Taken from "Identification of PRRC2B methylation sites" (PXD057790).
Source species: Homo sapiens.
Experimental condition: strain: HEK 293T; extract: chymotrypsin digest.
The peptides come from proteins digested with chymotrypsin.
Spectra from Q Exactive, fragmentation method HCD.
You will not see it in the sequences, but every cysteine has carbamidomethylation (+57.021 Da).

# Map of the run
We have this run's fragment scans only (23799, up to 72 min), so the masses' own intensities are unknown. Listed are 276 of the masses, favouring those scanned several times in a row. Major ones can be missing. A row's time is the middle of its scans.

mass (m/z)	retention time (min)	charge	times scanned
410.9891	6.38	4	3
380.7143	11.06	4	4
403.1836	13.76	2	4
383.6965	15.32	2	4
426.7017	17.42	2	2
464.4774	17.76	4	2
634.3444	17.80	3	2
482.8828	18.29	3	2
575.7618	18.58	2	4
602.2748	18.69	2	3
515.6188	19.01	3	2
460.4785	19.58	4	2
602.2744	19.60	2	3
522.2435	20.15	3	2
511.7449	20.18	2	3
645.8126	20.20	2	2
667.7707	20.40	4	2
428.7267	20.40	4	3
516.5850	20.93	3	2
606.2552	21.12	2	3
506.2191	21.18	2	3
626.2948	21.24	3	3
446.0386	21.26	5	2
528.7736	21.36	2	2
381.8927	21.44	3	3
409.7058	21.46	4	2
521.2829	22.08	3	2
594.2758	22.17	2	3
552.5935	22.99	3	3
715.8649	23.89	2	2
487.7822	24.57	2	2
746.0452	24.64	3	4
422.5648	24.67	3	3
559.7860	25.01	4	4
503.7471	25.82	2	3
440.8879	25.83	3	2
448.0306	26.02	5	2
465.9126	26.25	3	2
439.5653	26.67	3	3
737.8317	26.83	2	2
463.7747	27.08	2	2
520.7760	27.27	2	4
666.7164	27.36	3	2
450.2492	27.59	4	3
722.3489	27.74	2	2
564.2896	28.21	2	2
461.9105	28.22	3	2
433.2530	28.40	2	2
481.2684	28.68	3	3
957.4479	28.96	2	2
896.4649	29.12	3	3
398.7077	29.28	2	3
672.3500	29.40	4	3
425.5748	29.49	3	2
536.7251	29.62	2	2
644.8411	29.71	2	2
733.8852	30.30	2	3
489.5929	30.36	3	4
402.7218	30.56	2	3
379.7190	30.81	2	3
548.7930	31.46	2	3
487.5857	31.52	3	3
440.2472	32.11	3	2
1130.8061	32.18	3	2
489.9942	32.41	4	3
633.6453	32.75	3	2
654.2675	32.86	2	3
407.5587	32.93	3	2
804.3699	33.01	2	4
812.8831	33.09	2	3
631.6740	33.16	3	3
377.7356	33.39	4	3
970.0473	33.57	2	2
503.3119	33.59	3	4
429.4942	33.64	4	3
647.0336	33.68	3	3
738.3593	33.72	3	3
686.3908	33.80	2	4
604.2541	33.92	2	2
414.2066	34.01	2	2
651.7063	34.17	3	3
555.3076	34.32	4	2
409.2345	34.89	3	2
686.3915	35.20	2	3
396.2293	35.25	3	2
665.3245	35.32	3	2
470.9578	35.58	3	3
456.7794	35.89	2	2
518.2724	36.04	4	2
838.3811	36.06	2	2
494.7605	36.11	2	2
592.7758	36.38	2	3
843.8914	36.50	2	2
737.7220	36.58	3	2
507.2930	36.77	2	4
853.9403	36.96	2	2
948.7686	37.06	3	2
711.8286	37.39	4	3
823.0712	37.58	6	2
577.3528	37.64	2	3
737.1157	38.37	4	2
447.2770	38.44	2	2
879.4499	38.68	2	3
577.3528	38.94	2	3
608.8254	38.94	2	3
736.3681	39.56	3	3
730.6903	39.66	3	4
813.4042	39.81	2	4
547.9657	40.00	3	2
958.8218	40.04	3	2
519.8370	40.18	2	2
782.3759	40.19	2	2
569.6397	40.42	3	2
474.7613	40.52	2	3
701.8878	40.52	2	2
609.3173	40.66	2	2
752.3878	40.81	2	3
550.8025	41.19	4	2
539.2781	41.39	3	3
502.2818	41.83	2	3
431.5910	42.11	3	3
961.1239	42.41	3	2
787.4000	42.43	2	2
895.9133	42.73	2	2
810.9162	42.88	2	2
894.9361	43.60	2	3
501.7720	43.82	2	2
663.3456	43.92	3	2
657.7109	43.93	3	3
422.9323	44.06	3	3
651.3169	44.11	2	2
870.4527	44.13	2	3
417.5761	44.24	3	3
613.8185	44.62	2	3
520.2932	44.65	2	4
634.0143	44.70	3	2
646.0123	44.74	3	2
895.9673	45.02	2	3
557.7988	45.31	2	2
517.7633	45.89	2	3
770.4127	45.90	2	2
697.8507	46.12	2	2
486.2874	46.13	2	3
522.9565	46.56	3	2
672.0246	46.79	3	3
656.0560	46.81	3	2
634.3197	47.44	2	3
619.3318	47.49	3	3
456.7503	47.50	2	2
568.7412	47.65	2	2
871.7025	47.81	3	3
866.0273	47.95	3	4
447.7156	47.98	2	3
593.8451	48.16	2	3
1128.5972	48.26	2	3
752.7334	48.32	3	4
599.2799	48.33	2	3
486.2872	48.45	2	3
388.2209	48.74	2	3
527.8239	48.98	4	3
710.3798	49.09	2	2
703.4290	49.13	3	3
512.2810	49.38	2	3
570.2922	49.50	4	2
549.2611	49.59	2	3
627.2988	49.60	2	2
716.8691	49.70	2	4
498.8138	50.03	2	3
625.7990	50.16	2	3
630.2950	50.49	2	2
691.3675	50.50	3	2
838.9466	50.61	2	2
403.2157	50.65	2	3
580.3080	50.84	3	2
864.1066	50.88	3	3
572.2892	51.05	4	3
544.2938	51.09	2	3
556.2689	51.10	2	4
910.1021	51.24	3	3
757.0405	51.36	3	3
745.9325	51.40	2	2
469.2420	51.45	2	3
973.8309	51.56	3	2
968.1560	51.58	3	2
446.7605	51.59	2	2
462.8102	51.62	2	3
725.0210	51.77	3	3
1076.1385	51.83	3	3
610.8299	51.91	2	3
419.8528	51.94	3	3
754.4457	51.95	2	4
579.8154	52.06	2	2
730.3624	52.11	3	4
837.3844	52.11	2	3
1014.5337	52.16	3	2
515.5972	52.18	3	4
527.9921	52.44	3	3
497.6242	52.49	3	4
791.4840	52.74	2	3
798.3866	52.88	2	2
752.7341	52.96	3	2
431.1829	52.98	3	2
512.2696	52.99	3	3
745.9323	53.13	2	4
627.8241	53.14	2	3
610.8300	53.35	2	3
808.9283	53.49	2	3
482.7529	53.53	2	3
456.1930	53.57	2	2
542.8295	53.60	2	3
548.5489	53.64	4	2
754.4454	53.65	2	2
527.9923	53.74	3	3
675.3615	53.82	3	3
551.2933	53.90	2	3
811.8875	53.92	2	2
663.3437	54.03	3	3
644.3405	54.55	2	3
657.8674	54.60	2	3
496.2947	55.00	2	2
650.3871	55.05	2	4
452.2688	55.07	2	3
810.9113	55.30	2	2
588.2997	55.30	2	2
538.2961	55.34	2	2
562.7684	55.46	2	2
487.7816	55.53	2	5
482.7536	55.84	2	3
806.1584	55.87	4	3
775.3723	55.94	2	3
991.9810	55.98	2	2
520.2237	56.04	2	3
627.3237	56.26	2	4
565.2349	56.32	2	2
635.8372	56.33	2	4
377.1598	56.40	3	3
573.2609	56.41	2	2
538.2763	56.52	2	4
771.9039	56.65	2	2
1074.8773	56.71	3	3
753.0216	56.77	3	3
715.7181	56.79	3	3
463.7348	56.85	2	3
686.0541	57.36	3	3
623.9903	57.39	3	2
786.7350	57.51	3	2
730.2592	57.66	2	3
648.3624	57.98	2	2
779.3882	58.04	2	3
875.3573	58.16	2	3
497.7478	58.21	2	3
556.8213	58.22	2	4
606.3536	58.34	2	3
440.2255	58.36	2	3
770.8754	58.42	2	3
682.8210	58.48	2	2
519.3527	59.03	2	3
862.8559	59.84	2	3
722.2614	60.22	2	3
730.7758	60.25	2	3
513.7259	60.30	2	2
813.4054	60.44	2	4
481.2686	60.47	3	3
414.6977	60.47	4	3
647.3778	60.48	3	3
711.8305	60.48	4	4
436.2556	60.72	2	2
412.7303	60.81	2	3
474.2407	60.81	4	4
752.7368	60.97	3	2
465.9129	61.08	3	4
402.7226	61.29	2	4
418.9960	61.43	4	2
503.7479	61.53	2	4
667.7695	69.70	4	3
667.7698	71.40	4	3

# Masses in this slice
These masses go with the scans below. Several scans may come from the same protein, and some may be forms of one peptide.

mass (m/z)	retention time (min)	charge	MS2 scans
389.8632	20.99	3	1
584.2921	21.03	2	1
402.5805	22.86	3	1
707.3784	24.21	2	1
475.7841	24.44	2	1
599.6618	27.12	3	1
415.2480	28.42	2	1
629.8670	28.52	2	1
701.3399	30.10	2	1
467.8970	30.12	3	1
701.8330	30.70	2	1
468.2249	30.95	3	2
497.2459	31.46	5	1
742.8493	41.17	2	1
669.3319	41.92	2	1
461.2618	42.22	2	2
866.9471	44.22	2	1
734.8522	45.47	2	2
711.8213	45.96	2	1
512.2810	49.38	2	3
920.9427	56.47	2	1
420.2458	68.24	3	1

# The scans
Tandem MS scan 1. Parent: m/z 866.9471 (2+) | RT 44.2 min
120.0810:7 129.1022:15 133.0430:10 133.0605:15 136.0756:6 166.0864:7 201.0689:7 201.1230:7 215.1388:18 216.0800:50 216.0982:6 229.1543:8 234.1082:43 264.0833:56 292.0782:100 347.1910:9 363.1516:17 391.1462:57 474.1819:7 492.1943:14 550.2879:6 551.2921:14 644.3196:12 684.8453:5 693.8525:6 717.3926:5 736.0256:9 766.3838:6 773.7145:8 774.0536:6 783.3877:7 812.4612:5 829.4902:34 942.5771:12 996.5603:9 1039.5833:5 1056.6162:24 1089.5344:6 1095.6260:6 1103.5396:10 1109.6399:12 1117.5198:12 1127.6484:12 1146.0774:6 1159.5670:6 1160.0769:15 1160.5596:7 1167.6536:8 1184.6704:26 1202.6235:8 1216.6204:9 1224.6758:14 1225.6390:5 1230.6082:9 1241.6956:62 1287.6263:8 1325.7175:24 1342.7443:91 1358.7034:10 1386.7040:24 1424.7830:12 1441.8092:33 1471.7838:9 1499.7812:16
Peak annotations:
m/z 133.0605: y1+
m/z 234.1082: y2+
m/z 347.1910: y3+
m/z 829.4902: y8+
m/z 942.5771: y9+
m/z 1056.6162: y10+
m/z 1127.6484: y11+
m/z 1184.6704: y12+
m/z 1241.6956: y13+
m/z 1342.7443: y14+
m/z 1441.8092: y15+
m/z 292.0782: b2+
m/z 391.1462: b3+
m/z 492.1943: b4+
m/z 1117.5198: b11+
m/z 1230.6082: b12+
m/z 1287.6263: b13+
m/z 644.3196: b13++
m/z 1386.7040: b14+
m/z 693.8525: b14++
m/z 1499.7812: b15+
m/z 216.0982: y2-H2O+
m/z 812.4612: y8-NH3+
m/z 1039.5833: y10-NH3+
m/z 1109.6399: y11-H2O+
m/z 1167.6536: y12-NH3+
m/z 1224.6758: y13-NH3+
m/z 1325.7175: y14-NH3+
m/z 1424.7830: y15-NH3+
m/z 474.1819: b4-H2O+
m/z 684.8453: b14-H2O++
m/z 133.0430: a1+
m/z 264.0833: a2+
m/z 363.1516: a3+
m/z 1089.5344: a11+
m/z 1358.7034: a14+
m/z 1471.7838: a15+
m/z 201.1230: internal-VT
m/z 215.1388: internal-IT
Candidate: CMVTGGANLGRIGVITN
ID confidence: very high, 99%
Source protein: Small ribosomal subunit protein eS4, X isoform (RPS4X, P62701)

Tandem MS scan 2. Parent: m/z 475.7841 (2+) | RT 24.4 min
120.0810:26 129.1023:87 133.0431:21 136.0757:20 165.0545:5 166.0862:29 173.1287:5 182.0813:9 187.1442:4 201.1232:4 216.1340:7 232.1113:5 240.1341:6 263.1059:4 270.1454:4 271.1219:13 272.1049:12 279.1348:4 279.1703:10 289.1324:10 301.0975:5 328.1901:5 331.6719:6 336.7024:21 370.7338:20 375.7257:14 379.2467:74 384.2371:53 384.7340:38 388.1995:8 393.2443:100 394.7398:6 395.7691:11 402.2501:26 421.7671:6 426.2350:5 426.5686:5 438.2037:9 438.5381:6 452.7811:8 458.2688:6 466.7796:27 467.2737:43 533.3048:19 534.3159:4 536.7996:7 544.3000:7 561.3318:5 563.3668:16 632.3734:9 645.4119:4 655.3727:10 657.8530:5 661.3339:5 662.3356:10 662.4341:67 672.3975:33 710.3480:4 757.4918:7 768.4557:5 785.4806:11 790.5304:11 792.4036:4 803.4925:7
Peak annotations:
m/z 166.0862: y1+
m/z 279.1703: y2+
m/z 563.3668: y4+
m/z 662.4341: y5+
m/z 790.5304: y6+
m/z 395.7691: y6++
m/z 289.1324: b2+
m/z 388.1995: b3+
m/z 544.3000: b4+
m/z 672.3975: b5+
m/z 336.7024: b5++
m/z 785.4806: b6+
m/z 393.2443: b6++
m/z 645.4119: y5-NH3+
m/z 271.1219: b2-H2O+
m/z 272.1049: b2-NH3+
m/z 655.3727: b5-NH3+
m/z 328.1901: b5-NH3++
m/z 768.4557: b6-NH3+
m/z 384.2371: b6-H2O++
m/z 384.7340: b6-NH3++
m/z 133.0431: a1+
m/z 757.4918: a6+
m/z 466.7796: parent-H2O++
m/z 467.2737: parent-NH3++
m/z 120.0810: immonium F
Candidate: CKVRKIF
ID confidence: very high, 99%
Source protein: Small ribosomal subunit protein eS4, X isoform (RPS4X, P62701)

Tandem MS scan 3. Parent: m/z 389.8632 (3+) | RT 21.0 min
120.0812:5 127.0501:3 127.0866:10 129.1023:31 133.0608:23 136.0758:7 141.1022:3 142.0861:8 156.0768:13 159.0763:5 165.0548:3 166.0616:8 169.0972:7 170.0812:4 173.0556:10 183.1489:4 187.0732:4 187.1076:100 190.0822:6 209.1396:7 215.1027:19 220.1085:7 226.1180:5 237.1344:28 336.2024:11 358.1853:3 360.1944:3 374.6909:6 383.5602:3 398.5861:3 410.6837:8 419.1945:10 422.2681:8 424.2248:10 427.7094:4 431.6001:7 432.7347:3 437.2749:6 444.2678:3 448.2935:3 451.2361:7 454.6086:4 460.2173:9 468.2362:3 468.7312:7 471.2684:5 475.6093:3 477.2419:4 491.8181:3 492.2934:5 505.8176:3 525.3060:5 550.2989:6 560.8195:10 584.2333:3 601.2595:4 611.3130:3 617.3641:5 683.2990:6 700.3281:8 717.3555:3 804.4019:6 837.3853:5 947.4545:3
Peak annotations:
m/z 133.0608: y1+
m/z 190.0822: y2+
m/z 717.3555: y7+
m/z 427.7094: y8++
m/z 477.2419: y9++
m/z 215.1027: b2+
m/z 451.2361: b4+
m/z 226.1180: b4++
m/z 550.2989: b5+
m/z 432.7347: b8++
m/z 173.0556: y2-NH3+
m/z 601.2595: y6-NH3+
m/z 700.3281: y7-NH3+
m/z 837.3853: y8-NH3+
m/z 419.1945: y8-NH3++
m/z 468.2362: y9-H2O++
m/z 468.7312: y9-NH3++
m/z 424.2248: b8-NH3++
m/z 187.1076: a2+
m/z 159.0763: internal-DA-CO
m/z 187.0732: internal-DA
m/z 209.1396: internal-VH-CO
m/z 237.1344: internal-VH
m/z 336.2024: internal-VVH
Candidate: DVVHVKDANGN
ID confidence: very high, 99%
Source protein: Small ribosomal subunit protein eS4, X isoform (RPS4X, P62701) (or a close relative)

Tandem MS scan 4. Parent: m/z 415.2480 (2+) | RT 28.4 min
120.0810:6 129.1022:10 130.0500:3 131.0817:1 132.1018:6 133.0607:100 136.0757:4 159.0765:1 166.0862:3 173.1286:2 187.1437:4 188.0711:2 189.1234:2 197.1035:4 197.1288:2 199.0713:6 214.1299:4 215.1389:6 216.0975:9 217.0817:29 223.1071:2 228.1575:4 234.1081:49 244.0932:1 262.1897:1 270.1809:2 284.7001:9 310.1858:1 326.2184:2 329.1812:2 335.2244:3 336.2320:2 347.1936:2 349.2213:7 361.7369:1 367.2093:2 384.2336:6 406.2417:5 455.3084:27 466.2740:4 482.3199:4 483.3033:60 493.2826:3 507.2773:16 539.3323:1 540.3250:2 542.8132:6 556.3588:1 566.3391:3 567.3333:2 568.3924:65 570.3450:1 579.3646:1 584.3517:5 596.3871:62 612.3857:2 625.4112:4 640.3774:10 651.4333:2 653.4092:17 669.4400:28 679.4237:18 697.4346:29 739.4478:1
Relative to scan 1, this peptide measures about 903.40 Da lighter. The peaks in common include scan 1's y1+, y2+ and y3+. Moved by the same mass: that scan's b13+ to 384.2336 (b4+ here), b14+ to 483.3033 (b5+ here), b15+ to 596.3871 (b6+ here).
Peak annotations:
m/z 133.0607: y1+
m/z 234.1081: y2+
m/z 347.1936: y3+
m/z 214.1299: b2+
m/z 384.2336: b4+
m/z 483.3033: b5+
m/z 596.3871: b6+
m/z 697.4346: b7+
m/z 349.2213: b7++
m/z 216.0975: y2-H2O+
m/z 217.0817: y2-NH3+
m/z 329.1812: y3-H2O+
m/z 197.1035: b2-NH3+
m/z 310.1858: b3-NH3+
m/z 367.2093: b4-NH3+
m/z 466.2740: b5-NH3+
m/z 579.3646: b6-NH3+
m/z 679.4237: b7-H2O+
m/z 455.3084: a5+
m/z 568.3924: a6+
m/z 669.4400: a7+
m/z 406.2417: parent-H2O++
m/z 187.1437: internal-IT-CO
m/z 197.1288: internal-IT-H2O
m/z 215.1389: internal-IT
m/z 270.1809: internal-IGV
Candidate: GRIGVITN
ID confidence: very high, 99%
Source protein: Small ribosomal subunit protein eS4, X isoform (RPS4X, P62701)

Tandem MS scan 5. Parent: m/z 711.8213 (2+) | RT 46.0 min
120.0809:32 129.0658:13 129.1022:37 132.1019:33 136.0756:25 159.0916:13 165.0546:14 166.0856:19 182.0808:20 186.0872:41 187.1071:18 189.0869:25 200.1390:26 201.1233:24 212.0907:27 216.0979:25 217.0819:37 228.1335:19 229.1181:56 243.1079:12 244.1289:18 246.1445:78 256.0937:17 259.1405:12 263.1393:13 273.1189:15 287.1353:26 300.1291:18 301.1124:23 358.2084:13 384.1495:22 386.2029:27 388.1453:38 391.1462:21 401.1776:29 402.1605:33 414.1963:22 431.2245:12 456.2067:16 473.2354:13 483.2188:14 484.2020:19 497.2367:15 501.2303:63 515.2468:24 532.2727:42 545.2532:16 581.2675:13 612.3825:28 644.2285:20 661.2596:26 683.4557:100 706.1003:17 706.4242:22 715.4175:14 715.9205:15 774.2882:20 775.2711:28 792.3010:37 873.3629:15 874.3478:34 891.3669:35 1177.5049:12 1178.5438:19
Peak annotations:
m/z 132.1019: y1+
m/z 246.1445: y2+
m/z 431.2245: y5+
m/z 532.2727: y6+
m/z 217.0819: b2+
m/z 388.1453: b4+
m/z 501.2303: b5+
m/z 661.2596: b6+
m/z 792.3010: b7+
m/z 891.3669: b8+
m/z 1177.5049: b12+
m/z 228.1335: y2-H2O+
m/z 229.1181: y2-NH3+
m/z 414.1963: y5-NH3+
m/z 515.2468: y6-NH3+
m/z 256.0937: b3-H2O+
m/z 483.2188: b5-H2O+
m/z 484.2020: b5-NH3+
m/z 644.2285: b6-NH3+
m/z 774.2882: b7-H2O+
m/z 775.2711: b7-NH3+
m/z 873.3629: b8-H2O+
m/z 874.3478: b8-NH3+
m/z 189.0869: a2+
m/z 473.2354: a5+
m/z 129.0658: internal-GA
m/z 186.0872: internal-AN
m/z 201.1233: internal-VT
m/z 216.0979: internal-TGG
m/z 243.1079: internal-GAN
m/z 273.1189: internal-TGN
m/z 287.1353: internal-TGGA
m/z 300.1291: internal-GGAN
m/z 386.2029: internal-TGNL
m/z 391.1462: internal-CMV
Candidate: DTGNLCMVTGGANL
ID confidence: very high, 99%
Source protein: Small ribosomal subunit protein eS4, X isoform (RPS4X, P62701)

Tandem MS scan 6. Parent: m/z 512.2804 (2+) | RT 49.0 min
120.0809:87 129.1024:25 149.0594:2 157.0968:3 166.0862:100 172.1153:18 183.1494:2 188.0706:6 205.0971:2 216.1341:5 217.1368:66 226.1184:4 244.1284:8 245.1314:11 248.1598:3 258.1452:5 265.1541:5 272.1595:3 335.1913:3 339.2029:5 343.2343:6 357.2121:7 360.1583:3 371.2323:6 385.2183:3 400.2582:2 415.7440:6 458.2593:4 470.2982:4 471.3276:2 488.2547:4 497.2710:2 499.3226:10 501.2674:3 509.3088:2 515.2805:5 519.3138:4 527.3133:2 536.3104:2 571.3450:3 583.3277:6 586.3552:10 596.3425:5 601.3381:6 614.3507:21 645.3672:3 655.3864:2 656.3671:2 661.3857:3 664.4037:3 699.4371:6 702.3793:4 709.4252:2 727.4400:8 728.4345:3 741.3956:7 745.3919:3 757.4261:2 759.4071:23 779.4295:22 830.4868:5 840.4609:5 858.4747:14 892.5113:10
Peak annotations:
m/z 166.0862: y1+
m/z 265.1541: y2+
m/z 536.3104: y5+
m/z 664.4037: y6+
m/z 779.4295: y7+
m/z 892.5113: y8+
m/z 245.1314: b2+
m/z 360.1583: b3+
m/z 488.2547: b4+
m/z 601.3381: b5+
m/z 702.3793: b6+
m/z 759.4071: b7+
m/z 858.4747: b8+
m/z 583.3277: b5-H2O+
m/z 741.3956: b7-H2O+
m/z 840.4609: b8-H2O+
m/z 217.1368: a2+
m/z 129.1024: internal-GV-CO
m/z 157.0968: internal-GV
m/z 216.1341: internal-DK-CO
m/z 244.1284: internal-DK
m/z 258.1452: internal-TGV
m/z 272.1595: internal-LTG
m/z 343.2343: internal-KLT
m/z 357.2121: internal-LDK
m/z 400.2582: internal-KLTG
m/z 458.2593: internal-DKLT
m/z 470.2982: internal-LDKL
m/z 120.0809: immonium F
Candidate: MLDKLTGVF
ID confidence: very high, 99%
Source protein: Small ribosomal subunit protein eS4, X isoform (RPS4X, P62701) (or a close relative)

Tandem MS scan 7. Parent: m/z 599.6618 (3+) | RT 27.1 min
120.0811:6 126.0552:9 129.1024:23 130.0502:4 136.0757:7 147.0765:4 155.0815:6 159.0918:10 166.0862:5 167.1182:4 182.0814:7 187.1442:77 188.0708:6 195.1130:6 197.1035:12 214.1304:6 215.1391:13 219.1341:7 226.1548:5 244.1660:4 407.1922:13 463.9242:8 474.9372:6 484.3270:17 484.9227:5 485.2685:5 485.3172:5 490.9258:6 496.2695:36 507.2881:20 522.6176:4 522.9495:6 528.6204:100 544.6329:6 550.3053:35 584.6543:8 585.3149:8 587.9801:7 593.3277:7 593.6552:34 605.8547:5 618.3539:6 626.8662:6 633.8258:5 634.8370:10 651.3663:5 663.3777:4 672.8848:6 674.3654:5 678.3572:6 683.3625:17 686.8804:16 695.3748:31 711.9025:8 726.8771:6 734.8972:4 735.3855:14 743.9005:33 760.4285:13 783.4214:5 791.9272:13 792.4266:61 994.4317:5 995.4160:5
Peak annotations:
m/z 166.0862: y1+
m/z 407.1922: y4+
m/z 735.3855: y13++
m/z 791.9272: y14++
m/z 214.1304: b2+
m/z 626.8662: b11++
m/z 726.8771: y13-NH3++
m/z 783.4214: y14-NH3++
m/z 197.1035: b2-NH3+
m/z 618.3539: b11-NH3++
m/z 686.8804: b12-NH3++
m/z 593.3277: parent-H2O+++
m/z 593.6552: parent-NH3+++
m/z 120.0811: immonium F
m/z 792.4266: y14++ isotope
Candidate: GRIGVITNRERHPGSF selected as M+1
ID confidence: high, 90%
Source protein: Small ribosomal subunit protein eS4, X isoform (RPS4X, P62701)

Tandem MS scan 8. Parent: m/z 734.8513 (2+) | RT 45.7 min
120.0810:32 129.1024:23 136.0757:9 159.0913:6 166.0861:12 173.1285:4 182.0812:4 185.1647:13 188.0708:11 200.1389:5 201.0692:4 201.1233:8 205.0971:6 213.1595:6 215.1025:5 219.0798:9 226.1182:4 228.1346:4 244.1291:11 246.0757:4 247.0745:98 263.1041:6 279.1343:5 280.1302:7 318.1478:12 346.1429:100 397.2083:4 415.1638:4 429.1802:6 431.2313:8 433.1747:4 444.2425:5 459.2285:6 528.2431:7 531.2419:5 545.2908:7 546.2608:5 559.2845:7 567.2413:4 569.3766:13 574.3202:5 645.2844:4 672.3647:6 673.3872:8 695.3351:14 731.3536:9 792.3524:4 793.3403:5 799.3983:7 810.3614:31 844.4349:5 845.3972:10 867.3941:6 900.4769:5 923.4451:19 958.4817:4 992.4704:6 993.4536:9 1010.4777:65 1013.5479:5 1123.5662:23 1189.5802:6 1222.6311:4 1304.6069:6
Peak annotations:
m/z 166.0861: y1+
m/z 280.1302: y2+
m/z 567.2413: y5+
m/z 695.3351: y6+
m/z 810.3614: y7+
m/z 923.4451: y8+
m/z 1010.4777: y9+
m/z 1123.5662: y10+
m/z 1222.6311: y11+
m/z 247.0745: b2+
m/z 346.1429: b3+
m/z 459.2285: b4+
m/z 546.2608: b5+
m/z 1189.5802: b11+
m/z 263.1041: y2-NH3+
m/z 792.3524: y7-H2O+
m/z 793.3403: y7-NH3+
m/z 992.4704: y9-H2O+
m/z 993.4536: y9-NH3+
m/z 528.2431: b5-H2O+
m/z 219.0798: a2+
m/z 318.1478: a3+
m/z 431.2313: a4+
m/z 173.1285: internal-IS-CO
m/z 185.1647: internal-VI-CO
m/z 201.1233: internal-IS
m/z 213.1595: internal-VI
m/z 215.1025: internal-DV
m/z 244.1291: internal-DK
m/z 444.2425: internal-SIDK
m/z 120.0810: immonium F
Candidate: MDVISIDKTGENF
ID confidence: very high, 99%
Source protein: Small ribosomal subunit protein eS4, X isoform (RPS4X, P62701)

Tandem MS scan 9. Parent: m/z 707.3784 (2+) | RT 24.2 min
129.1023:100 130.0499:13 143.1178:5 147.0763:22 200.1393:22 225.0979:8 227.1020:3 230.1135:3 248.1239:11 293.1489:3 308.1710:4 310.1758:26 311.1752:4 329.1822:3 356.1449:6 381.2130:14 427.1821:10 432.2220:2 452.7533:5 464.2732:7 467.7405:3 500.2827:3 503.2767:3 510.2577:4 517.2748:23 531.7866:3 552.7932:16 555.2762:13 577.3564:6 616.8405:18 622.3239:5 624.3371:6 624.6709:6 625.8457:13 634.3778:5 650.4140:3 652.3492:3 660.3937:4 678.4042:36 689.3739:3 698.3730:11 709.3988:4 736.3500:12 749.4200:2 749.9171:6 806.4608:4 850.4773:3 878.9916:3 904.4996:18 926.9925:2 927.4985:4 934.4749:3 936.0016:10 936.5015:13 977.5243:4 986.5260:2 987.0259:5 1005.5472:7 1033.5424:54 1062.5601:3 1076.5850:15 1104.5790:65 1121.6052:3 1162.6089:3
Peak annotations:
m/z 310.1758: y2+
m/z 381.2130: y3+
m/z 510.2577: y4+
m/z 736.3500: y6+
m/z 622.3239: y10++
m/z 308.1710: b3+
m/z 464.2732: b4+
m/z 577.3564: b5+
m/z 678.4042: b6+
m/z 904.4996: b8+
m/z 452.7533: b8++
m/z 1033.5424: b9+
m/z 517.2748: b9++
m/z 1104.5790: b10+
m/z 552.7932: b10++
m/z 616.8405: b11++
m/z 293.1489: y2-NH3+
m/z 660.3937: b6-H2O+
m/z 143.1178: a2+
m/z 650.4140: a6+
m/z 1005.5472: a9+
m/z 1076.5850: a10+
m/z 698.3730: parent-H2O++
m/z 200.1393: internal-AK
m/z 227.1020: internal-PE
m/z 329.1822: internal-EAK
m/z 356.1449: internal-PEE
m/z 427.1821: internal-PEEA
m/z 555.2762: internal-PEEAK
Candidate: AVHRITPEEAKY
ID confidence: very high, 99%
Source protein: Small ribosomal subunit protein eS4, X isoform (RPS4X, P62701)

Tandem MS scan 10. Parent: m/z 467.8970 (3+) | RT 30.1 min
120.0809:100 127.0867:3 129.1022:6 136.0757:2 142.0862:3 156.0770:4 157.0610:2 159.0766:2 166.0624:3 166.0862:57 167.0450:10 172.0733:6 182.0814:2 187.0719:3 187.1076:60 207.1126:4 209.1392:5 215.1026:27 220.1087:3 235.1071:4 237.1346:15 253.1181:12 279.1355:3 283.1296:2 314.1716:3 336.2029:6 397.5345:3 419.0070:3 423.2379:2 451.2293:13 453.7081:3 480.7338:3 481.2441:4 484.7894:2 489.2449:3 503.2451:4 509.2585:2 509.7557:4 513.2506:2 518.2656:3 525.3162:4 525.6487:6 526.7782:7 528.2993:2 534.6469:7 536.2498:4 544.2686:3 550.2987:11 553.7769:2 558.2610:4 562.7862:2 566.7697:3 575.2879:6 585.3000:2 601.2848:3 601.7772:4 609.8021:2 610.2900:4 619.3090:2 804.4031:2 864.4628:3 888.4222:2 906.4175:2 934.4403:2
Compared with scan 3, the neutral mass is about 234.10 Da heavier. Recurring here: scan 3's b2+, b4+ and b5+.
Peak annotations:
m/z 166.0862: y1+
m/z 253.1181: y2+
m/z 215.1026: b2+
m/z 314.1716: b3+
m/z 451.2293: b4+
m/z 550.2987: b5+
m/z 864.4628: b8+
m/z 518.2656: b10++
m/z 575.2879: b11++
m/z 235.1071: y2-H2O+
m/z 536.2498: y10-NH3++
m/z 481.2441: b9-NH3++
m/z 509.2585: b10-H2O++
m/z 509.7557: b10-NH3++
m/z 566.7697: b11-NH3++
m/z 609.8021: b12-H2O++
m/z 610.2900: b12-NH3++
m/z 187.1076: a2+
m/z 423.2379: a4+
m/z 159.0766: internal-DA-CO
m/z 172.0733: internal-NG
m/z 187.0719: internal-DA
m/z 209.1392: internal-VH-CO
m/z 237.1346: internal-VH
m/z 336.2029: internal-VVH
m/z 120.0809: immonium F
Candidate: DVVHVKDANGNSF
ID confidence: very high, 99%
Source protein: Small ribosomal subunit protein eS4, X isoform (RPS4X, P62701) (or a close relative)

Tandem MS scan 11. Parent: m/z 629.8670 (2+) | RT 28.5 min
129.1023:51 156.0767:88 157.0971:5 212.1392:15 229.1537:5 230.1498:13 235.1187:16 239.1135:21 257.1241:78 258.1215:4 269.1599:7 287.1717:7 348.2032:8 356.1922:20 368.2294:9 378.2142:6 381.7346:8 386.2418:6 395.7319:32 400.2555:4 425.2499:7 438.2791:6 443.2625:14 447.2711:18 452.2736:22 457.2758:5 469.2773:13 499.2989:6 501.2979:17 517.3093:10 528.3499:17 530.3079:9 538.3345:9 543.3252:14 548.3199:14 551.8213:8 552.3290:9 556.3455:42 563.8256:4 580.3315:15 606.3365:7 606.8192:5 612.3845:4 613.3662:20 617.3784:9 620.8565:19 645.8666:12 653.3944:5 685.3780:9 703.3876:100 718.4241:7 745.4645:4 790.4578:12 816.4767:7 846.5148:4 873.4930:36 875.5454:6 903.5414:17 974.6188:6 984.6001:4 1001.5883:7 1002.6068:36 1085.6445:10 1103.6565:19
Peak annotations:
m/z 156.0767: y1+
m/z 257.1241: y2+
m/z 356.1922: y3+
m/z 469.2773: y4+
m/z 606.3365: y5+
m/z 703.3876: y6+
m/z 816.4767: y7+
m/z 873.4930: y8+
m/z 1001.5883: y9+
m/z 501.2979: y9++
m/z 551.8213: y10++
m/z 580.3315: y11++
m/z 157.0971: b2+
m/z 386.2418: b4+
m/z 443.2625: b5+
m/z 556.3455: b6+
m/z 653.3944: b7+
m/z 790.4578: b8+
m/z 395.7319: b8++
m/z 903.5414: b9+
m/z 452.2736: b9++
m/z 1002.6068: b10+
m/z 1103.6565: b11+
m/z 552.3290: b11++
m/z 239.1135: y2-H2O+
m/z 685.3780: y6-H2O+
m/z 368.2294: b4-H2O+
m/z 425.2499: b5-H2O+
m/z 538.3345: b6-H2O+
m/z 984.6001: b10-H2O+
m/z 1085.6445: b11-H2O+
m/z 543.3252: b11-H2O++
m/z 129.1023: a2+
m/z 230.1498: a3+
m/z 528.3499: a6+
m/z 875.5454: a9+
m/z 974.6188: a10+
m/z 620.8565: parent-H2O++
m/z 235.1187: internal-PH
m/z 269.1599: internal-GTK-H2O
m/z 287.1717: internal-GTK
m/z 348.2032: internal-IPH
m/z 400.2555: internal-TKGI
m/z 447.2711: internal-PHLV
m/z 548.3199: internal-PHLVT
Candidate: VGTKGIPHLVTH
ID confidence: very high, 99%
Source protein: Small ribosomal subunit protein eS4, X isoform (RPS4X, P62701) (or a close relative)

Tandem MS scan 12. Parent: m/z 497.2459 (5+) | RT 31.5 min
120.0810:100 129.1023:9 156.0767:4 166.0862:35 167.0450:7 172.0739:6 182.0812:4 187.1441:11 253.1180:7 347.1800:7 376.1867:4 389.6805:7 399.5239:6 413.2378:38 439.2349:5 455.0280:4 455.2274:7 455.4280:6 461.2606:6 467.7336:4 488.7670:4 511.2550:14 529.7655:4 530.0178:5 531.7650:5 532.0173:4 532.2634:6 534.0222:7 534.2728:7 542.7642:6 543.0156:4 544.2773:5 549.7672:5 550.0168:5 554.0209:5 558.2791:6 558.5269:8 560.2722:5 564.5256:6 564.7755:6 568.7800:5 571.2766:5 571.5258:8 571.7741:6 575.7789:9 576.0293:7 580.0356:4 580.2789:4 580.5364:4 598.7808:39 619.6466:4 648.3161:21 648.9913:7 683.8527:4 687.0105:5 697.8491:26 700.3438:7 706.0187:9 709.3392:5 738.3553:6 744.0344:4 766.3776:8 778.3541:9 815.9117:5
Peak annotations:
m/z 166.0862: y1+
m/z 253.1180: y2+
m/z 347.1800: b5++
m/z 467.7336: b8++
m/z 598.7808: b10++
m/z 399.5239: b10+++
m/z 648.3161: b11++
m/z 697.8491: b12++
m/z 766.3776: b13++
m/z 511.2550: b13+++
m/z 815.9117: b14++
m/z 544.2773: b14+++
m/z 648.9913: b17+++
m/z 687.0105: b18+++
m/z 706.0187: b19+++
m/z 744.0344: b20+++
m/z 532.2634: b9-H2O++
m/z 120.0810: immonium F
Candidate: NRERHPGSFDVVHVKDANGNSF
ID confidence: very high, 99%
Source protein: Small ribosomal subunit protein eS4, X isoform (RPS4X, P62701) (or a close relative)

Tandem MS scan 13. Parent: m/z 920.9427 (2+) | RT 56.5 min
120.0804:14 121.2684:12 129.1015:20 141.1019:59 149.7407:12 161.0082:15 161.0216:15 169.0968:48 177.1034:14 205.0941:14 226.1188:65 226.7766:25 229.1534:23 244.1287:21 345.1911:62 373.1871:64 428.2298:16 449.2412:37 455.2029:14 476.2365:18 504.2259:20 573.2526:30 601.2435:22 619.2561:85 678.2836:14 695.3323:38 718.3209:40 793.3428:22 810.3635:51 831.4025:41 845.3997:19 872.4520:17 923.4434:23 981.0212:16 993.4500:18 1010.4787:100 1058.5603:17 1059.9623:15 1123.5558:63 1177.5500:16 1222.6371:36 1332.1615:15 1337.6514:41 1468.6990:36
Compared with scan 8, the neutral mass is about 372.18 Da heavier. The peaks in common include scan 8's y6+, y7+, y8+, y9+, y10+ and y11+. Moved by the same mass: that scan's b2+ to 619.2561 (b6+ here), b3+ to 718.3209 (b7+ here), b4+ to 831.4025 (b8+ here).
Peak annotations:
m/z 695.3323: y6+
m/z 810.3635: y7+
m/z 923.4434: y8+
m/z 1010.4787: y9+
m/z 1123.5558: y10+
m/z 1222.6371: y11+
m/z 1337.6514: y12+
m/z 1468.6990: y13+
m/z 169.0968: b2+
m/z 226.1188: b3+
m/z 373.1871: b4+
m/z 504.2259: b5+
m/z 619.2561: b6+
m/z 718.3209: b7+
m/z 831.4025: b8+
m/z 793.3428: y7-NH3+
m/z 993.4500: y9-NH3+
m/z 601.2435: b6-H2O+
m/z 141.1019: a2+
m/z 345.1911: a4+
m/z 244.1287: internal-DK
m/z 120.0804: immonium F
Candidate: PAGFMDVISIDKTGENF
ID confidence: very high, 99%
Source protein: Small ribosomal subunit protein eS4, X isoform (RPS4X, P62701)

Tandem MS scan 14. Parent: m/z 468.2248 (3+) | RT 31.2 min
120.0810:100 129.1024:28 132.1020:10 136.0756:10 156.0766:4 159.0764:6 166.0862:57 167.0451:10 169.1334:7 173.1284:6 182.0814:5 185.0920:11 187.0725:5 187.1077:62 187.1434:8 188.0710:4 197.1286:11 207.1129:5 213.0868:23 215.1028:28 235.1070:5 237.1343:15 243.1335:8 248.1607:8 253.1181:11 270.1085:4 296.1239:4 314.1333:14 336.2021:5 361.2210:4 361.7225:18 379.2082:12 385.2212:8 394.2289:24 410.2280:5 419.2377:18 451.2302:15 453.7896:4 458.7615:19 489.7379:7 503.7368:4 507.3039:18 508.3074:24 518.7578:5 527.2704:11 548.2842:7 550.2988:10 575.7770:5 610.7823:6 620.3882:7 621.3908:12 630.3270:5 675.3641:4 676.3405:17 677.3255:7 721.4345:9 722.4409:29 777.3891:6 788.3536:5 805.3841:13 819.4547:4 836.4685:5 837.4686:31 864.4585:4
Against scan 10, this peptide measures about 0.98 Da heavier. The peaks in common include that scan's b2+, b4+, b5+, b8+, y1+ and y2+. Shifted by that mass, divided by the ion's charge: that scan's b10++ to 518.7578, b11++ to 575.7770.
Peak annotations:
m/z 166.0862: y1+
m/z 253.1181: y2+
m/z 215.1028: b2+
m/z 451.2302: b4+
m/z 550.2988: b5+
m/z 864.4585: b8+
m/z 518.7578: b10++
m/z 575.7770: b11++
m/z 235.1070: y2-H2O+
m/z 610.7823: b12-NH3++
m/z 187.1077: a2+
m/z 836.4685: a8+
m/z 336.2021: internal-VVH
m/z 120.0810: immonium F
Candidate: DVVHVKDAN(+0.98)GNSF
ID confidence: high, 90%
Source protein: Small ribosomal subunit protein eS4, X isoform (RPS4X, P62701) (or a close relative)

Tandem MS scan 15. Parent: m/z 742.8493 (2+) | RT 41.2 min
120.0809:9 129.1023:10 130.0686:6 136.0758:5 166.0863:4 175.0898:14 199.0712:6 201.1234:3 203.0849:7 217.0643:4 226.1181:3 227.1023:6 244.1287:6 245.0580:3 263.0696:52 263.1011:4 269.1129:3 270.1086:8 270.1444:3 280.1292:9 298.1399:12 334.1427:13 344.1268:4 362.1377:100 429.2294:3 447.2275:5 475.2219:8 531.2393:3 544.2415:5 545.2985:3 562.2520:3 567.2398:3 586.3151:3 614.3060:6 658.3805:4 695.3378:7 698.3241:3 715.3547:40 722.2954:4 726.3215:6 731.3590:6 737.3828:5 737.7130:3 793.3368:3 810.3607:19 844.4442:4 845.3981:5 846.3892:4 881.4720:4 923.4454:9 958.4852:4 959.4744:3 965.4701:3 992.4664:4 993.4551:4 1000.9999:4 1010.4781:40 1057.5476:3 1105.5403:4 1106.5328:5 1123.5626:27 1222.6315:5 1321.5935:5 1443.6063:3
Relative to scan 8, the neutral mass is about 16.00 Da heavier. Recurring here: that scan's y2+, y5+, y6+, y7+, y8+, y9+, y10+ and y11+. Moved by the same mass: that scan's b2+ to 263.0696, b3+ to 362.1377, b4+ to 475.2219, b5+ to 562.2520.
Peak annotations:
m/z 166.0863: y1+
m/z 280.1292: y2+
m/z 567.2398: y5+
m/z 695.3378: y6+
m/z 810.3607: y7+
m/z 923.4454: y8+
m/z 1010.4781: y9+
m/z 1123.5626: y10+
m/z 1222.6315: y11+
m/z 263.0696: b2+
m/z 362.1377: b3+
m/z 475.2219: b4+
m/z 562.2520: b5+
m/z 263.1011: y2-NH3+
m/z 793.3368: y7-NH3+
m/z 992.4664: y9-H2O+
m/z 993.4551: y9-NH3+
m/z 1106.5328: y10-NH3+
m/z 199.0712: b2-CH4SO+
m/z 245.0580: b2-H2O+
m/z 298.1399: b3-CH4SO+
m/z 344.1268: b3-H2O+
m/z 544.2415: b5-H2O+
m/z 334.1427: a3+
m/z 447.2275: a4+
m/z 201.1234: internal-IS
m/z 244.1287: internal-DK
m/z 120.0809: immonium F
Candidate: M(+15.99)DVISIDKTGENF
ID confidence: very high, 99%
Source protein: Small ribosomal subunit protein eS4, X isoform (RPS4X, P62701)

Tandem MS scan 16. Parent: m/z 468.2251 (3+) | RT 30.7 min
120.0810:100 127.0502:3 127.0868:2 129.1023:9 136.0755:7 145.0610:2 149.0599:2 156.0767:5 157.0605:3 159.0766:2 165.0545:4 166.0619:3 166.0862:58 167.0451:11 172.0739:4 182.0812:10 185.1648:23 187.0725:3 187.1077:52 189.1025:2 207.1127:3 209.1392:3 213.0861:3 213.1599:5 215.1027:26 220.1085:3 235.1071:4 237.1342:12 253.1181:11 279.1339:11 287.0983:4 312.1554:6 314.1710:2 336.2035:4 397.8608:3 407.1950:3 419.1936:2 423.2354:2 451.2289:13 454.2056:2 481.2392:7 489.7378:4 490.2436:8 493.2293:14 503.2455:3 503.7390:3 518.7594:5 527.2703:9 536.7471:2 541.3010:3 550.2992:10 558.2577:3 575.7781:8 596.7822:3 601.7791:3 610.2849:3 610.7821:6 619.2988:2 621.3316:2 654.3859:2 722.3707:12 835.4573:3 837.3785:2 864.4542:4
Same precursor as scan 14 and at about the same time. The peaks in common include scan 14's b2+, b4+, b5+, b8+, b10++, b11++, y1+ and y2+.
Peak annotations:
m/z 166.0862: y1+
m/z 253.1181: y2+
m/z 215.1027: b2+
m/z 314.1710: b3+
m/z 451.2289: b4+
m/z 550.2992: b5+
m/z 864.4542: b8+
m/z 490.2436: b9++
m/z 518.7594: b10++
m/z 575.7781: b11++
m/z 619.2988: b12++
m/z 235.1071: y2-H2O+
m/z 481.2392: b9-H2O++
m/z 610.2849: b12-H2O++
m/z 610.7821: b12-NH3++
m/z 187.1077: a2+
m/z 423.2354: a4+
m/z 159.0766: internal-DA-CO
m/z 187.0725: internal-DA
m/z 209.1392: internal-VH-CO
m/z 237.1342: internal-VH
m/z 287.0983: internal-N(+0.98)GN
m/z 336.2035: internal-VVH
m/z 120.0810: immonium F
Candidate: DVVHVKDAN(+0.98)GNSF
ID confidence: very high, 98%
Source protein: Small ribosomal subunit protein eS4, X isoform (RPS4X, P62701) (or a close relative)

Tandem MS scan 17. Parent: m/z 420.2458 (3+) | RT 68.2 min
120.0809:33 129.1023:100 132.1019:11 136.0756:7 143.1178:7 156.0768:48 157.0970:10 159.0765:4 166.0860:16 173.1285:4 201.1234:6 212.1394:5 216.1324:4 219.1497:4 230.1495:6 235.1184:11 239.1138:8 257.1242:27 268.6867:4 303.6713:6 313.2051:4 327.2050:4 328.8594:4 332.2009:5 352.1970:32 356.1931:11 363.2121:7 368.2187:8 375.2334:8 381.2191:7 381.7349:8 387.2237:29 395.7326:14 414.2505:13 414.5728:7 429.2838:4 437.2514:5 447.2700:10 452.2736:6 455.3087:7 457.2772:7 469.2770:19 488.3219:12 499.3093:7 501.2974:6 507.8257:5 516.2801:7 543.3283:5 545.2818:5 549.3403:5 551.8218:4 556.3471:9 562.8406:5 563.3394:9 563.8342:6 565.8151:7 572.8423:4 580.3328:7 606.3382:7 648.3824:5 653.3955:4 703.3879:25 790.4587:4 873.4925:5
Same neutral mass as scan 11, at another charge, but 40 min later. The peaks in common include scan 11's y3+, y4+, y5+, y6+, y8+, y9++, y10++ and y11++.
Peak annotations:
m/z 156.0768: y1+
m/z 257.1242: y2+
m/z 356.1931: y3+
m/z 469.2770: y4+
m/z 606.3382: y5+
m/z 303.6713: y5++
m/z 703.3879: y6+
m/z 352.1970: y6++
m/z 873.4925: y8+
m/z 437.2514: y8++
m/z 501.2974: y9++
m/z 551.8218: y10++
m/z 368.2187: y10+++
m/z 580.3328: y11++
m/z 387.2237: y11+++
m/z 157.0970: b2+
m/z 556.3471: b6+
m/z 653.3955: b7+
m/z 327.2050: b7++
m/z 790.4587: b8+
m/z 395.7326: b8++
m/z 452.2736: b9++
m/z 239.1138: y2-H2O+
m/z 543.3283: b11-H2O++
m/z 129.1023: a2+
m/z 230.1495: a3+
m/z 414.5728: parent-NH3+++
m/z 159.0765: internal-GT
m/z 173.1285: internal-VT-CO
m/z 201.1234: internal-VT
m/z 235.1184: internal-PH
m/z 447.2700: internal-PHLV
Candidate: VGTKGIPHLVTH
ID confidence: very high, 99%
Source protein: Small ribosomal subunit protein eS4, X isoform (RPS4X, P62701) (or a close relative)

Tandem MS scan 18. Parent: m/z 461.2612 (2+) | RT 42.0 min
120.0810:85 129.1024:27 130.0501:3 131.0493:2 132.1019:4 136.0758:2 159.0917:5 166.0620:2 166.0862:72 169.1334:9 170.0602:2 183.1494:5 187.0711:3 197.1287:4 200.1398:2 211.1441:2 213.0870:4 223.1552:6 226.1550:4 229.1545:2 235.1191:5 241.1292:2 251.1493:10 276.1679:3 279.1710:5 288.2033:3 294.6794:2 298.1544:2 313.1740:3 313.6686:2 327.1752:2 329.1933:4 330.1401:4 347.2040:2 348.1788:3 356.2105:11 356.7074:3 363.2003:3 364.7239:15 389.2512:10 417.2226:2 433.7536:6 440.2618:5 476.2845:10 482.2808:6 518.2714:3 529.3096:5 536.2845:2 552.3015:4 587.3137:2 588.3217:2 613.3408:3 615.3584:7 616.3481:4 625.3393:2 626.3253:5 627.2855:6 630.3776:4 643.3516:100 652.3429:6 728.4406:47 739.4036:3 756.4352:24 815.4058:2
Peak annotations:
m/z 166.0862: y1+
m/z 279.1710: y2+
m/z 329.1933: b3+
m/z 529.3096: b5+
m/z 643.3516: b6+
m/z 756.4352: b7+
m/z 625.3393: b6-H2O+
m/z 626.3253: b6-NH3+
m/z 313.1740: b6-H2O++
m/z 313.6686: b6-NH3++
m/z 739.4036: b7-NH3+
m/z 615.3584: a6+
m/z 728.4406: a7+
m/z 120.0810: immonium F
Candidate: ATRLSNIF
ID confidence: moderate, 70%
Competing matches: ATRISNIF (very low, 30%)
The I/L forms fit the peaks equally well.
Source protein: Small ribosomal subunit protein eS4, X isoform (RPS4X, P62701) (or a close relative)

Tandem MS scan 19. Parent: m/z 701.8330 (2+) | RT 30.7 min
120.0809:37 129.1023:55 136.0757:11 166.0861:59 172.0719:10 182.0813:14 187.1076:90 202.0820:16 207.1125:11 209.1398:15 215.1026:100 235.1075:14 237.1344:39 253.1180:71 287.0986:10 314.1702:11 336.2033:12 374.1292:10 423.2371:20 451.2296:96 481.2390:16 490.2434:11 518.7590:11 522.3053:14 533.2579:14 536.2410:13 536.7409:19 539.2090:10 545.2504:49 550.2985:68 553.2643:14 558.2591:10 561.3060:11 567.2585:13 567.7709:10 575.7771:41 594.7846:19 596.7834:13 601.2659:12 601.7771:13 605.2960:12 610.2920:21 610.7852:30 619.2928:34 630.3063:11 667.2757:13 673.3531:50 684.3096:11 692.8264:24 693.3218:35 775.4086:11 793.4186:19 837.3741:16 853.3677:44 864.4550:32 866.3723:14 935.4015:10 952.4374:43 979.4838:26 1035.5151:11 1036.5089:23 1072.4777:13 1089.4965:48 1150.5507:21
The same neutral mass as scan 14, at another charge and at about the same time. The peaks in common include that scan's b2+, b4+, b5+, b8+, b10++, b11++, y1+ and y2+.
Peak annotations:
m/z 166.0861: y1+
m/z 253.1180: y2+
m/z 539.2090: y5+
m/z 853.3677: y8+
m/z 952.4374: y9+
m/z 1089.4965: y10+
m/z 545.2504: y10++
m/z 594.7846: y11++
m/z 215.1026: b2+
m/z 314.1702: b3+
m/z 451.2296: b4+
m/z 550.2985: b5+
m/z 793.4186: b7+
m/z 864.4550: b8+
m/z 979.4838: b9+
m/z 490.2434: b9++
m/z 1036.5089: b10+
m/z 518.7590: b10++
m/z 1150.5507: b11+
m/z 575.7771: b11++
m/z 619.2928: b12++
m/z 235.1075: y2-H2O+
m/z 935.4015: y9-NH3+
m/z 1072.4777: y10-NH3+
m/z 536.2410: y10-H2O++
m/z 536.7409: y10-NH3++
m/z 775.4086: b7-H2O+
m/z 481.2390: b9-H2O++
m/z 567.2585: b11-NH3++
m/z 610.2920: b12-H2O++
m/z 610.7852: b12-NH3++
m/z 187.1076: a2+
m/z 423.2371: a4+
m/z 522.3053: a5+
m/z 692.8264: parent-H2O++
m/z 693.3218: parent-NH3++
m/z 172.0719: internal-GN
m/z 202.0820: internal-NS
m/z 209.1398: internal-VH-CO
m/z 237.1344: internal-VH
m/z 287.0986: internal-N(+0.98)GN
m/z 336.2033: internal-VVH
m/z 374.1292: internal-N(+0.98)GNS
m/z 120.0809: immonium F
Candidate: DVVHVKDAN(+0.98)GNSF
ID confidence: very high, 99%
Source protein: Small ribosomal subunit protein eS4, X isoform (RPS4X, P62701) (or a close relative)

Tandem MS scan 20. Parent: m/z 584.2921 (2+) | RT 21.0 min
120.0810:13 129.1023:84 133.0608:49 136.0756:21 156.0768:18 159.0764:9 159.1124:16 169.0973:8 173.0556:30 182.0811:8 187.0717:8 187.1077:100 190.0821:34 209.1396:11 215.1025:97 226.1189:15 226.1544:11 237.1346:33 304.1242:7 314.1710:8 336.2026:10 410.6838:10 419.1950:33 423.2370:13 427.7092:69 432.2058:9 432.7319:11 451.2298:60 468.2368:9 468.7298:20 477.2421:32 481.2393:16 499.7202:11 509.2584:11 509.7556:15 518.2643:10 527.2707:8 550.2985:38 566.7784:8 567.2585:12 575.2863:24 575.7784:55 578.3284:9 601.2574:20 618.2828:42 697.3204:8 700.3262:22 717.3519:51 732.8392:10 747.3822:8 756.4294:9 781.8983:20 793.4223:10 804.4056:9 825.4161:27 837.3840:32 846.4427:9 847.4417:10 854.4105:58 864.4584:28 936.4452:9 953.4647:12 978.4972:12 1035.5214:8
Same neutral mass as scan 3, at another charge and at about the same time. Recurring here: that scan's b4+, b5+, b8++, y1+, y2+, y7+, y8++ and y9++.
Peak annotations:
m/z 133.0608: y1+
m/z 190.0821: y2+
m/z 304.1242: y3+
m/z 618.2828: y6+
m/z 717.3519: y7+
m/z 854.4105: y8+
m/z 427.7092: y8++
m/z 477.2421: y9++
m/z 215.1025: b2+
m/z 314.1710: b3+
m/z 451.2298: b4+
m/z 550.2985: b5+
m/z 793.4223: b7+
m/z 864.4584: b8+
m/z 432.7319: b8++
m/z 978.4972: b9+
m/z 1035.5214: b10+
m/z 518.2643: b10++
m/z 173.0556: y2-NH3+
m/z 601.2574: y6-NH3+
m/z 700.3262: y7-NH3+
m/z 837.3840: y8-NH3+
m/z 419.1950: y8-NH3++
m/z 936.4452: y9-NH3+
m/z 468.2368: y9-H2O++
m/z 468.7298: y9-NH3++
m/z 846.4427: b8-H2O+
m/z 481.2393: b9-NH3++
m/z 509.2584: b10-H2O++
m/z 509.7556: b10-NH3++
m/z 187.1077: a2+
m/z 423.2370: a4+
m/z 575.2863: parent-H2O++
m/z 575.7784: parent-NH3++
m/z 159.0764: internal-DA-CO
m/z 187.0717: internal-DA
m/z 209.1396: internal-VH-CO
m/z 237.1346: internal-VH
m/z 336.2026: internal-VVH
Candidate: DVVHVKDANGN
ID confidence: very high, 99%
Source protein: Small ribosomal subunit protein eS4, X isoform (RPS4X, P62701) (or a close relative)

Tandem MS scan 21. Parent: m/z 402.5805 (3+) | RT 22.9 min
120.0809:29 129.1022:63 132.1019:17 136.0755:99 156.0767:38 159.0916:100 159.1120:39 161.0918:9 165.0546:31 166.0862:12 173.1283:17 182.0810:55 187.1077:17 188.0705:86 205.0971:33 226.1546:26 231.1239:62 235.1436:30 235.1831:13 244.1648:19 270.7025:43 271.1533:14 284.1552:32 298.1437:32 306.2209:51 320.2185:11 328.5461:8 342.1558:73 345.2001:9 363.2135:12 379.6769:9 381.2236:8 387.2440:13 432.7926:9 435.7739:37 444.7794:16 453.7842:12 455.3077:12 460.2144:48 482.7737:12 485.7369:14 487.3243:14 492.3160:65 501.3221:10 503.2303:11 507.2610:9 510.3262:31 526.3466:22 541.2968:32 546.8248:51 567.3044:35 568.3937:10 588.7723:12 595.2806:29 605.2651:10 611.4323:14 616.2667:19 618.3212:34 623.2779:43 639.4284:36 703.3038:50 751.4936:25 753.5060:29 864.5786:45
Peak annotations:
m/z 205.0971: y1+
m/z 342.1558: y2+
m/z 567.3044: y4+
m/z 284.1552: y4++
m/z 482.7737: y8++
m/z 546.8248: y9++
m/z 568.3937: b5+
m/z 639.4284: b6+
m/z 320.2185: b6++
m/z 864.5786: b8+
m/z 432.7926: b8++
m/z 501.3221: b9++
m/z 492.3160: b9-H2O++
m/z 611.4323: a6+
m/z 363.2135: internal-PKH
m/z 455.3077: internal-KRVA
m/z 159.0916: immonium W
Candidate: LKRVAAPKHW
ID confidence: very high, 99%
Source protein: Small ribosomal subunit protein eS4, X isoform (RPS4X, P62701) (or a close relative)

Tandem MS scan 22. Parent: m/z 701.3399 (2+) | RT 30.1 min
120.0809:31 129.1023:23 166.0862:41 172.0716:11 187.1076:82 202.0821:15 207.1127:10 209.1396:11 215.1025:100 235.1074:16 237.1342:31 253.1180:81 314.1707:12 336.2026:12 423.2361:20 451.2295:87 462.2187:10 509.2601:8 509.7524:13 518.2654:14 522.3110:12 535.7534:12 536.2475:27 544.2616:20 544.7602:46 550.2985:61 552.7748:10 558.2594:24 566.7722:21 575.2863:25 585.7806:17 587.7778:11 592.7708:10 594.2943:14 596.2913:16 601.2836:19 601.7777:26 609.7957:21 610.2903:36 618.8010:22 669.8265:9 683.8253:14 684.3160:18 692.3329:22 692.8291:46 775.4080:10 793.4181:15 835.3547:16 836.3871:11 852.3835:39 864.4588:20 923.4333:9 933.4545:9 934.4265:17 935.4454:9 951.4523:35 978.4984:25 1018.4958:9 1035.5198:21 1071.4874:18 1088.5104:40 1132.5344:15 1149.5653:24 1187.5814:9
Same neutral mass as scan 10, at another charge and at about the same time. Recurring here: scan 10's b3+, b4+, b5+, b8+, b10++, b11++, y1+ and y2+.
Peak annotations:
m/z 166.0862: y1+
m/z 253.1180: y2+
m/z 852.3835: y8+
m/z 951.4523: y9+
m/z 1088.5104: y10+
m/z 544.7602: y10++
m/z 1187.5814: y11+
m/z 594.2943: y11++
m/z 215.1025: b2+
m/z 314.1707: b3+
m/z 451.2295: b4+
m/z 550.2985: b5+
m/z 793.4181: b7+
m/z 864.4588: b8+
m/z 978.4984: b9+
m/z 1035.5198: b10+
m/z 518.2654: b10++
m/z 1149.5653: b11+
m/z 575.2863: b11++
m/z 618.8010: b12++
m/z 235.1074: y2-H2O+
m/z 835.3547: y8-NH3+
m/z 934.4265: y9-NH3+
m/z 1071.4874: y10-NH3+
m/z 535.7534: y10-H2O++
m/z 536.2475: y10-NH3++
m/z 585.7806: y11-NH3++
m/z 775.4080: b7-H2O+
m/z 1018.4958: b10-NH3+
m/z 509.2601: b10-H2O++
m/z 509.7524: b10-NH3++
m/z 1132.5344: b11-NH3+
m/z 566.7722: b11-NH3++
m/z 609.7957: b12-H2O++
m/z 610.2903: b12-NH3++
m/z 187.1076: a2+
m/z 423.2361: a4+
m/z 692.3329: parent-H2O++
m/z 692.8291: parent-NH3++
m/z 172.0716: internal-NG
m/z 202.0821: internal-NS
m/z 209.1396: internal-VH-CO
m/z 237.1342: internal-VH
m/z 336.2026: internal-VVH
m/z 120.0809: immonium F
Candidate: DVVHVKDANGNSF
ID confidence: very high, 99%
Source protein: Small ribosomal subunit protein eS4, X isoform (RPS4X, P62701) (or a close relative)

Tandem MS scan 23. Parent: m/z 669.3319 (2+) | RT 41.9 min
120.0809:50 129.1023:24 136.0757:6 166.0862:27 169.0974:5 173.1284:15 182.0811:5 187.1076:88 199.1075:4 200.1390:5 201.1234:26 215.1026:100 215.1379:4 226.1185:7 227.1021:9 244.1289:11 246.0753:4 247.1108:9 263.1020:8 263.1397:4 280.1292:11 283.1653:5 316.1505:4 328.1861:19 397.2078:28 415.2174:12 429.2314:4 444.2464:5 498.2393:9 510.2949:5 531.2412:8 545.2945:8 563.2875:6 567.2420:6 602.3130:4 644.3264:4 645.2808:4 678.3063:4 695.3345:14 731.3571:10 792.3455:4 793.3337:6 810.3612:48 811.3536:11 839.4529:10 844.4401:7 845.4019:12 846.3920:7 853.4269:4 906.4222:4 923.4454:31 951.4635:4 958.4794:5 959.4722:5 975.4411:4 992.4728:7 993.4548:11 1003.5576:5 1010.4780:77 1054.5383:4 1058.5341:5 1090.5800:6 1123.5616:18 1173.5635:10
Compared with scan 8, the neutral mass is about 131.04 Da lighter. The peaks in common include that scan's y1+, y2+, y5+, y6+, y7+, y8+, y9+ and y10+. Shifted by that mass: scan 8's b3+ to 215.1026 (b2+ here), b4+ to 328.1861 (b3+ here), b5+ to 415.2174 (b4+ here), b11+ to 1058.5341 (b10+ here).
Peak annotations:
m/z 166.0862: y1+
m/z 280.1292: y2+
m/z 567.2420: y5+
m/z 695.3345: y6+
m/z 810.3612: y7+
m/z 923.4454: y8+
m/z 1010.4780: y9+
m/z 1123.5616: y10+
m/z 215.1026: b2+
m/z 328.1861: b3+
m/z 415.2174: b4+
m/z 1058.5341: b10+
m/z 263.1020: y2-NH3+
m/z 678.3063: y6-NH3+
m/z 792.3455: y7-H2O+
m/z 793.3337: y7-NH3+
m/z 906.4222: y8-NH3+
m/z 992.4728: y9-H2O+
m/z 993.4548: y9-NH3+
m/z 397.2078: b4-H2O+
m/z 510.2949: b5-H2O+
m/z 187.1076: a2+
m/z 173.1284: internal-IS-CO
m/z 201.1234: internal-IS
m/z 244.1289: internal-DK
m/z 316.1505: internal-SID
m/z 429.2314: internal-ISID
m/z 444.2464: internal-SIDK
m/z 120.0809: immonium F
Candidate: DVISIDKTGENF
ID confidence: very high, 99%
Source protein: Small ribosomal subunit protein eS4, X isoform (RPS4X, P62701)

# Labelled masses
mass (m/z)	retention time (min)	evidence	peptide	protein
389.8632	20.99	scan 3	DVVHVKDANGN	RPS4X (or a close relative)
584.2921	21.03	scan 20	DVVHVKDANGN	RPS4X (or a close relative)
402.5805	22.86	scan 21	LKRVAAPKHW	RPS4X (or a close relative)
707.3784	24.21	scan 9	AVHRITPEEAKY	RPS4X
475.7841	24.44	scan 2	CKVRKIF	RPS4X
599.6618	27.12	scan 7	GRIGVITNRERHPGSF selected as M+1	RPS4X
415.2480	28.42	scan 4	GRIGVITN	RPS4X
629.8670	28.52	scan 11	VGTKGIPHLVTH	RPS4X (or a close relative)
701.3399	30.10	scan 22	DVVHVKDANGNSF	RPS4X (or a close relative)
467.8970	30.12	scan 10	DVVHVKDANGNSF	RPS4X (or a close relative)
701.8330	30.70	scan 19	DVVHVKDAN(+0.98)GNSF	RPS4X (or a close relative)
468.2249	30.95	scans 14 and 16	DVVHVKDAN(+0.98)GNSF	RPS4X (or a close relative)
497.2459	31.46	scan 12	NRERHPGSFDVVHVKDANGNSF	RPS4X (or a close relative)
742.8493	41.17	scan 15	M(+15.99)DVISIDKTGENF	RPS4X
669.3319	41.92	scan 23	DVISIDKTGENF	RPS4X
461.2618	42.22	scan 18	ATRLSNIF (I or L uncertain)	RPS4X (or a close relative)
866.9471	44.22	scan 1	CMVTGGANLGRIGVITN	RPS4X
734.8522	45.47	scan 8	MDVISIDKTGENF	RPS4X
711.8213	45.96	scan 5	DTGNLCMVTGGANL	RPS4X
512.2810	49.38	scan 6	MLDKLTGVF	RPS4X (or a close relative)
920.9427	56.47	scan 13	PAGFMDVISIDKTGENF	RPS4X
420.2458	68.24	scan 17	VGTKGIPHLVTH	RPS4X (or a close relative)

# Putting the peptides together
- Scans 1, 2, 3, 4, 5, 6, 7, 8, 9, 10, 11, 12, 13, 14, 15, 16, 17, 18, 19, 20, 21, 22 and 23: 16 peptides of Small ribosomal subunit protein eS4, X isoform (RPS4X, P62701). These scans cover residues 9-27, 83-99, 110-121, 124-142 and 176-226 of its 263 residues. 7 of the peptides could also come from a close relative.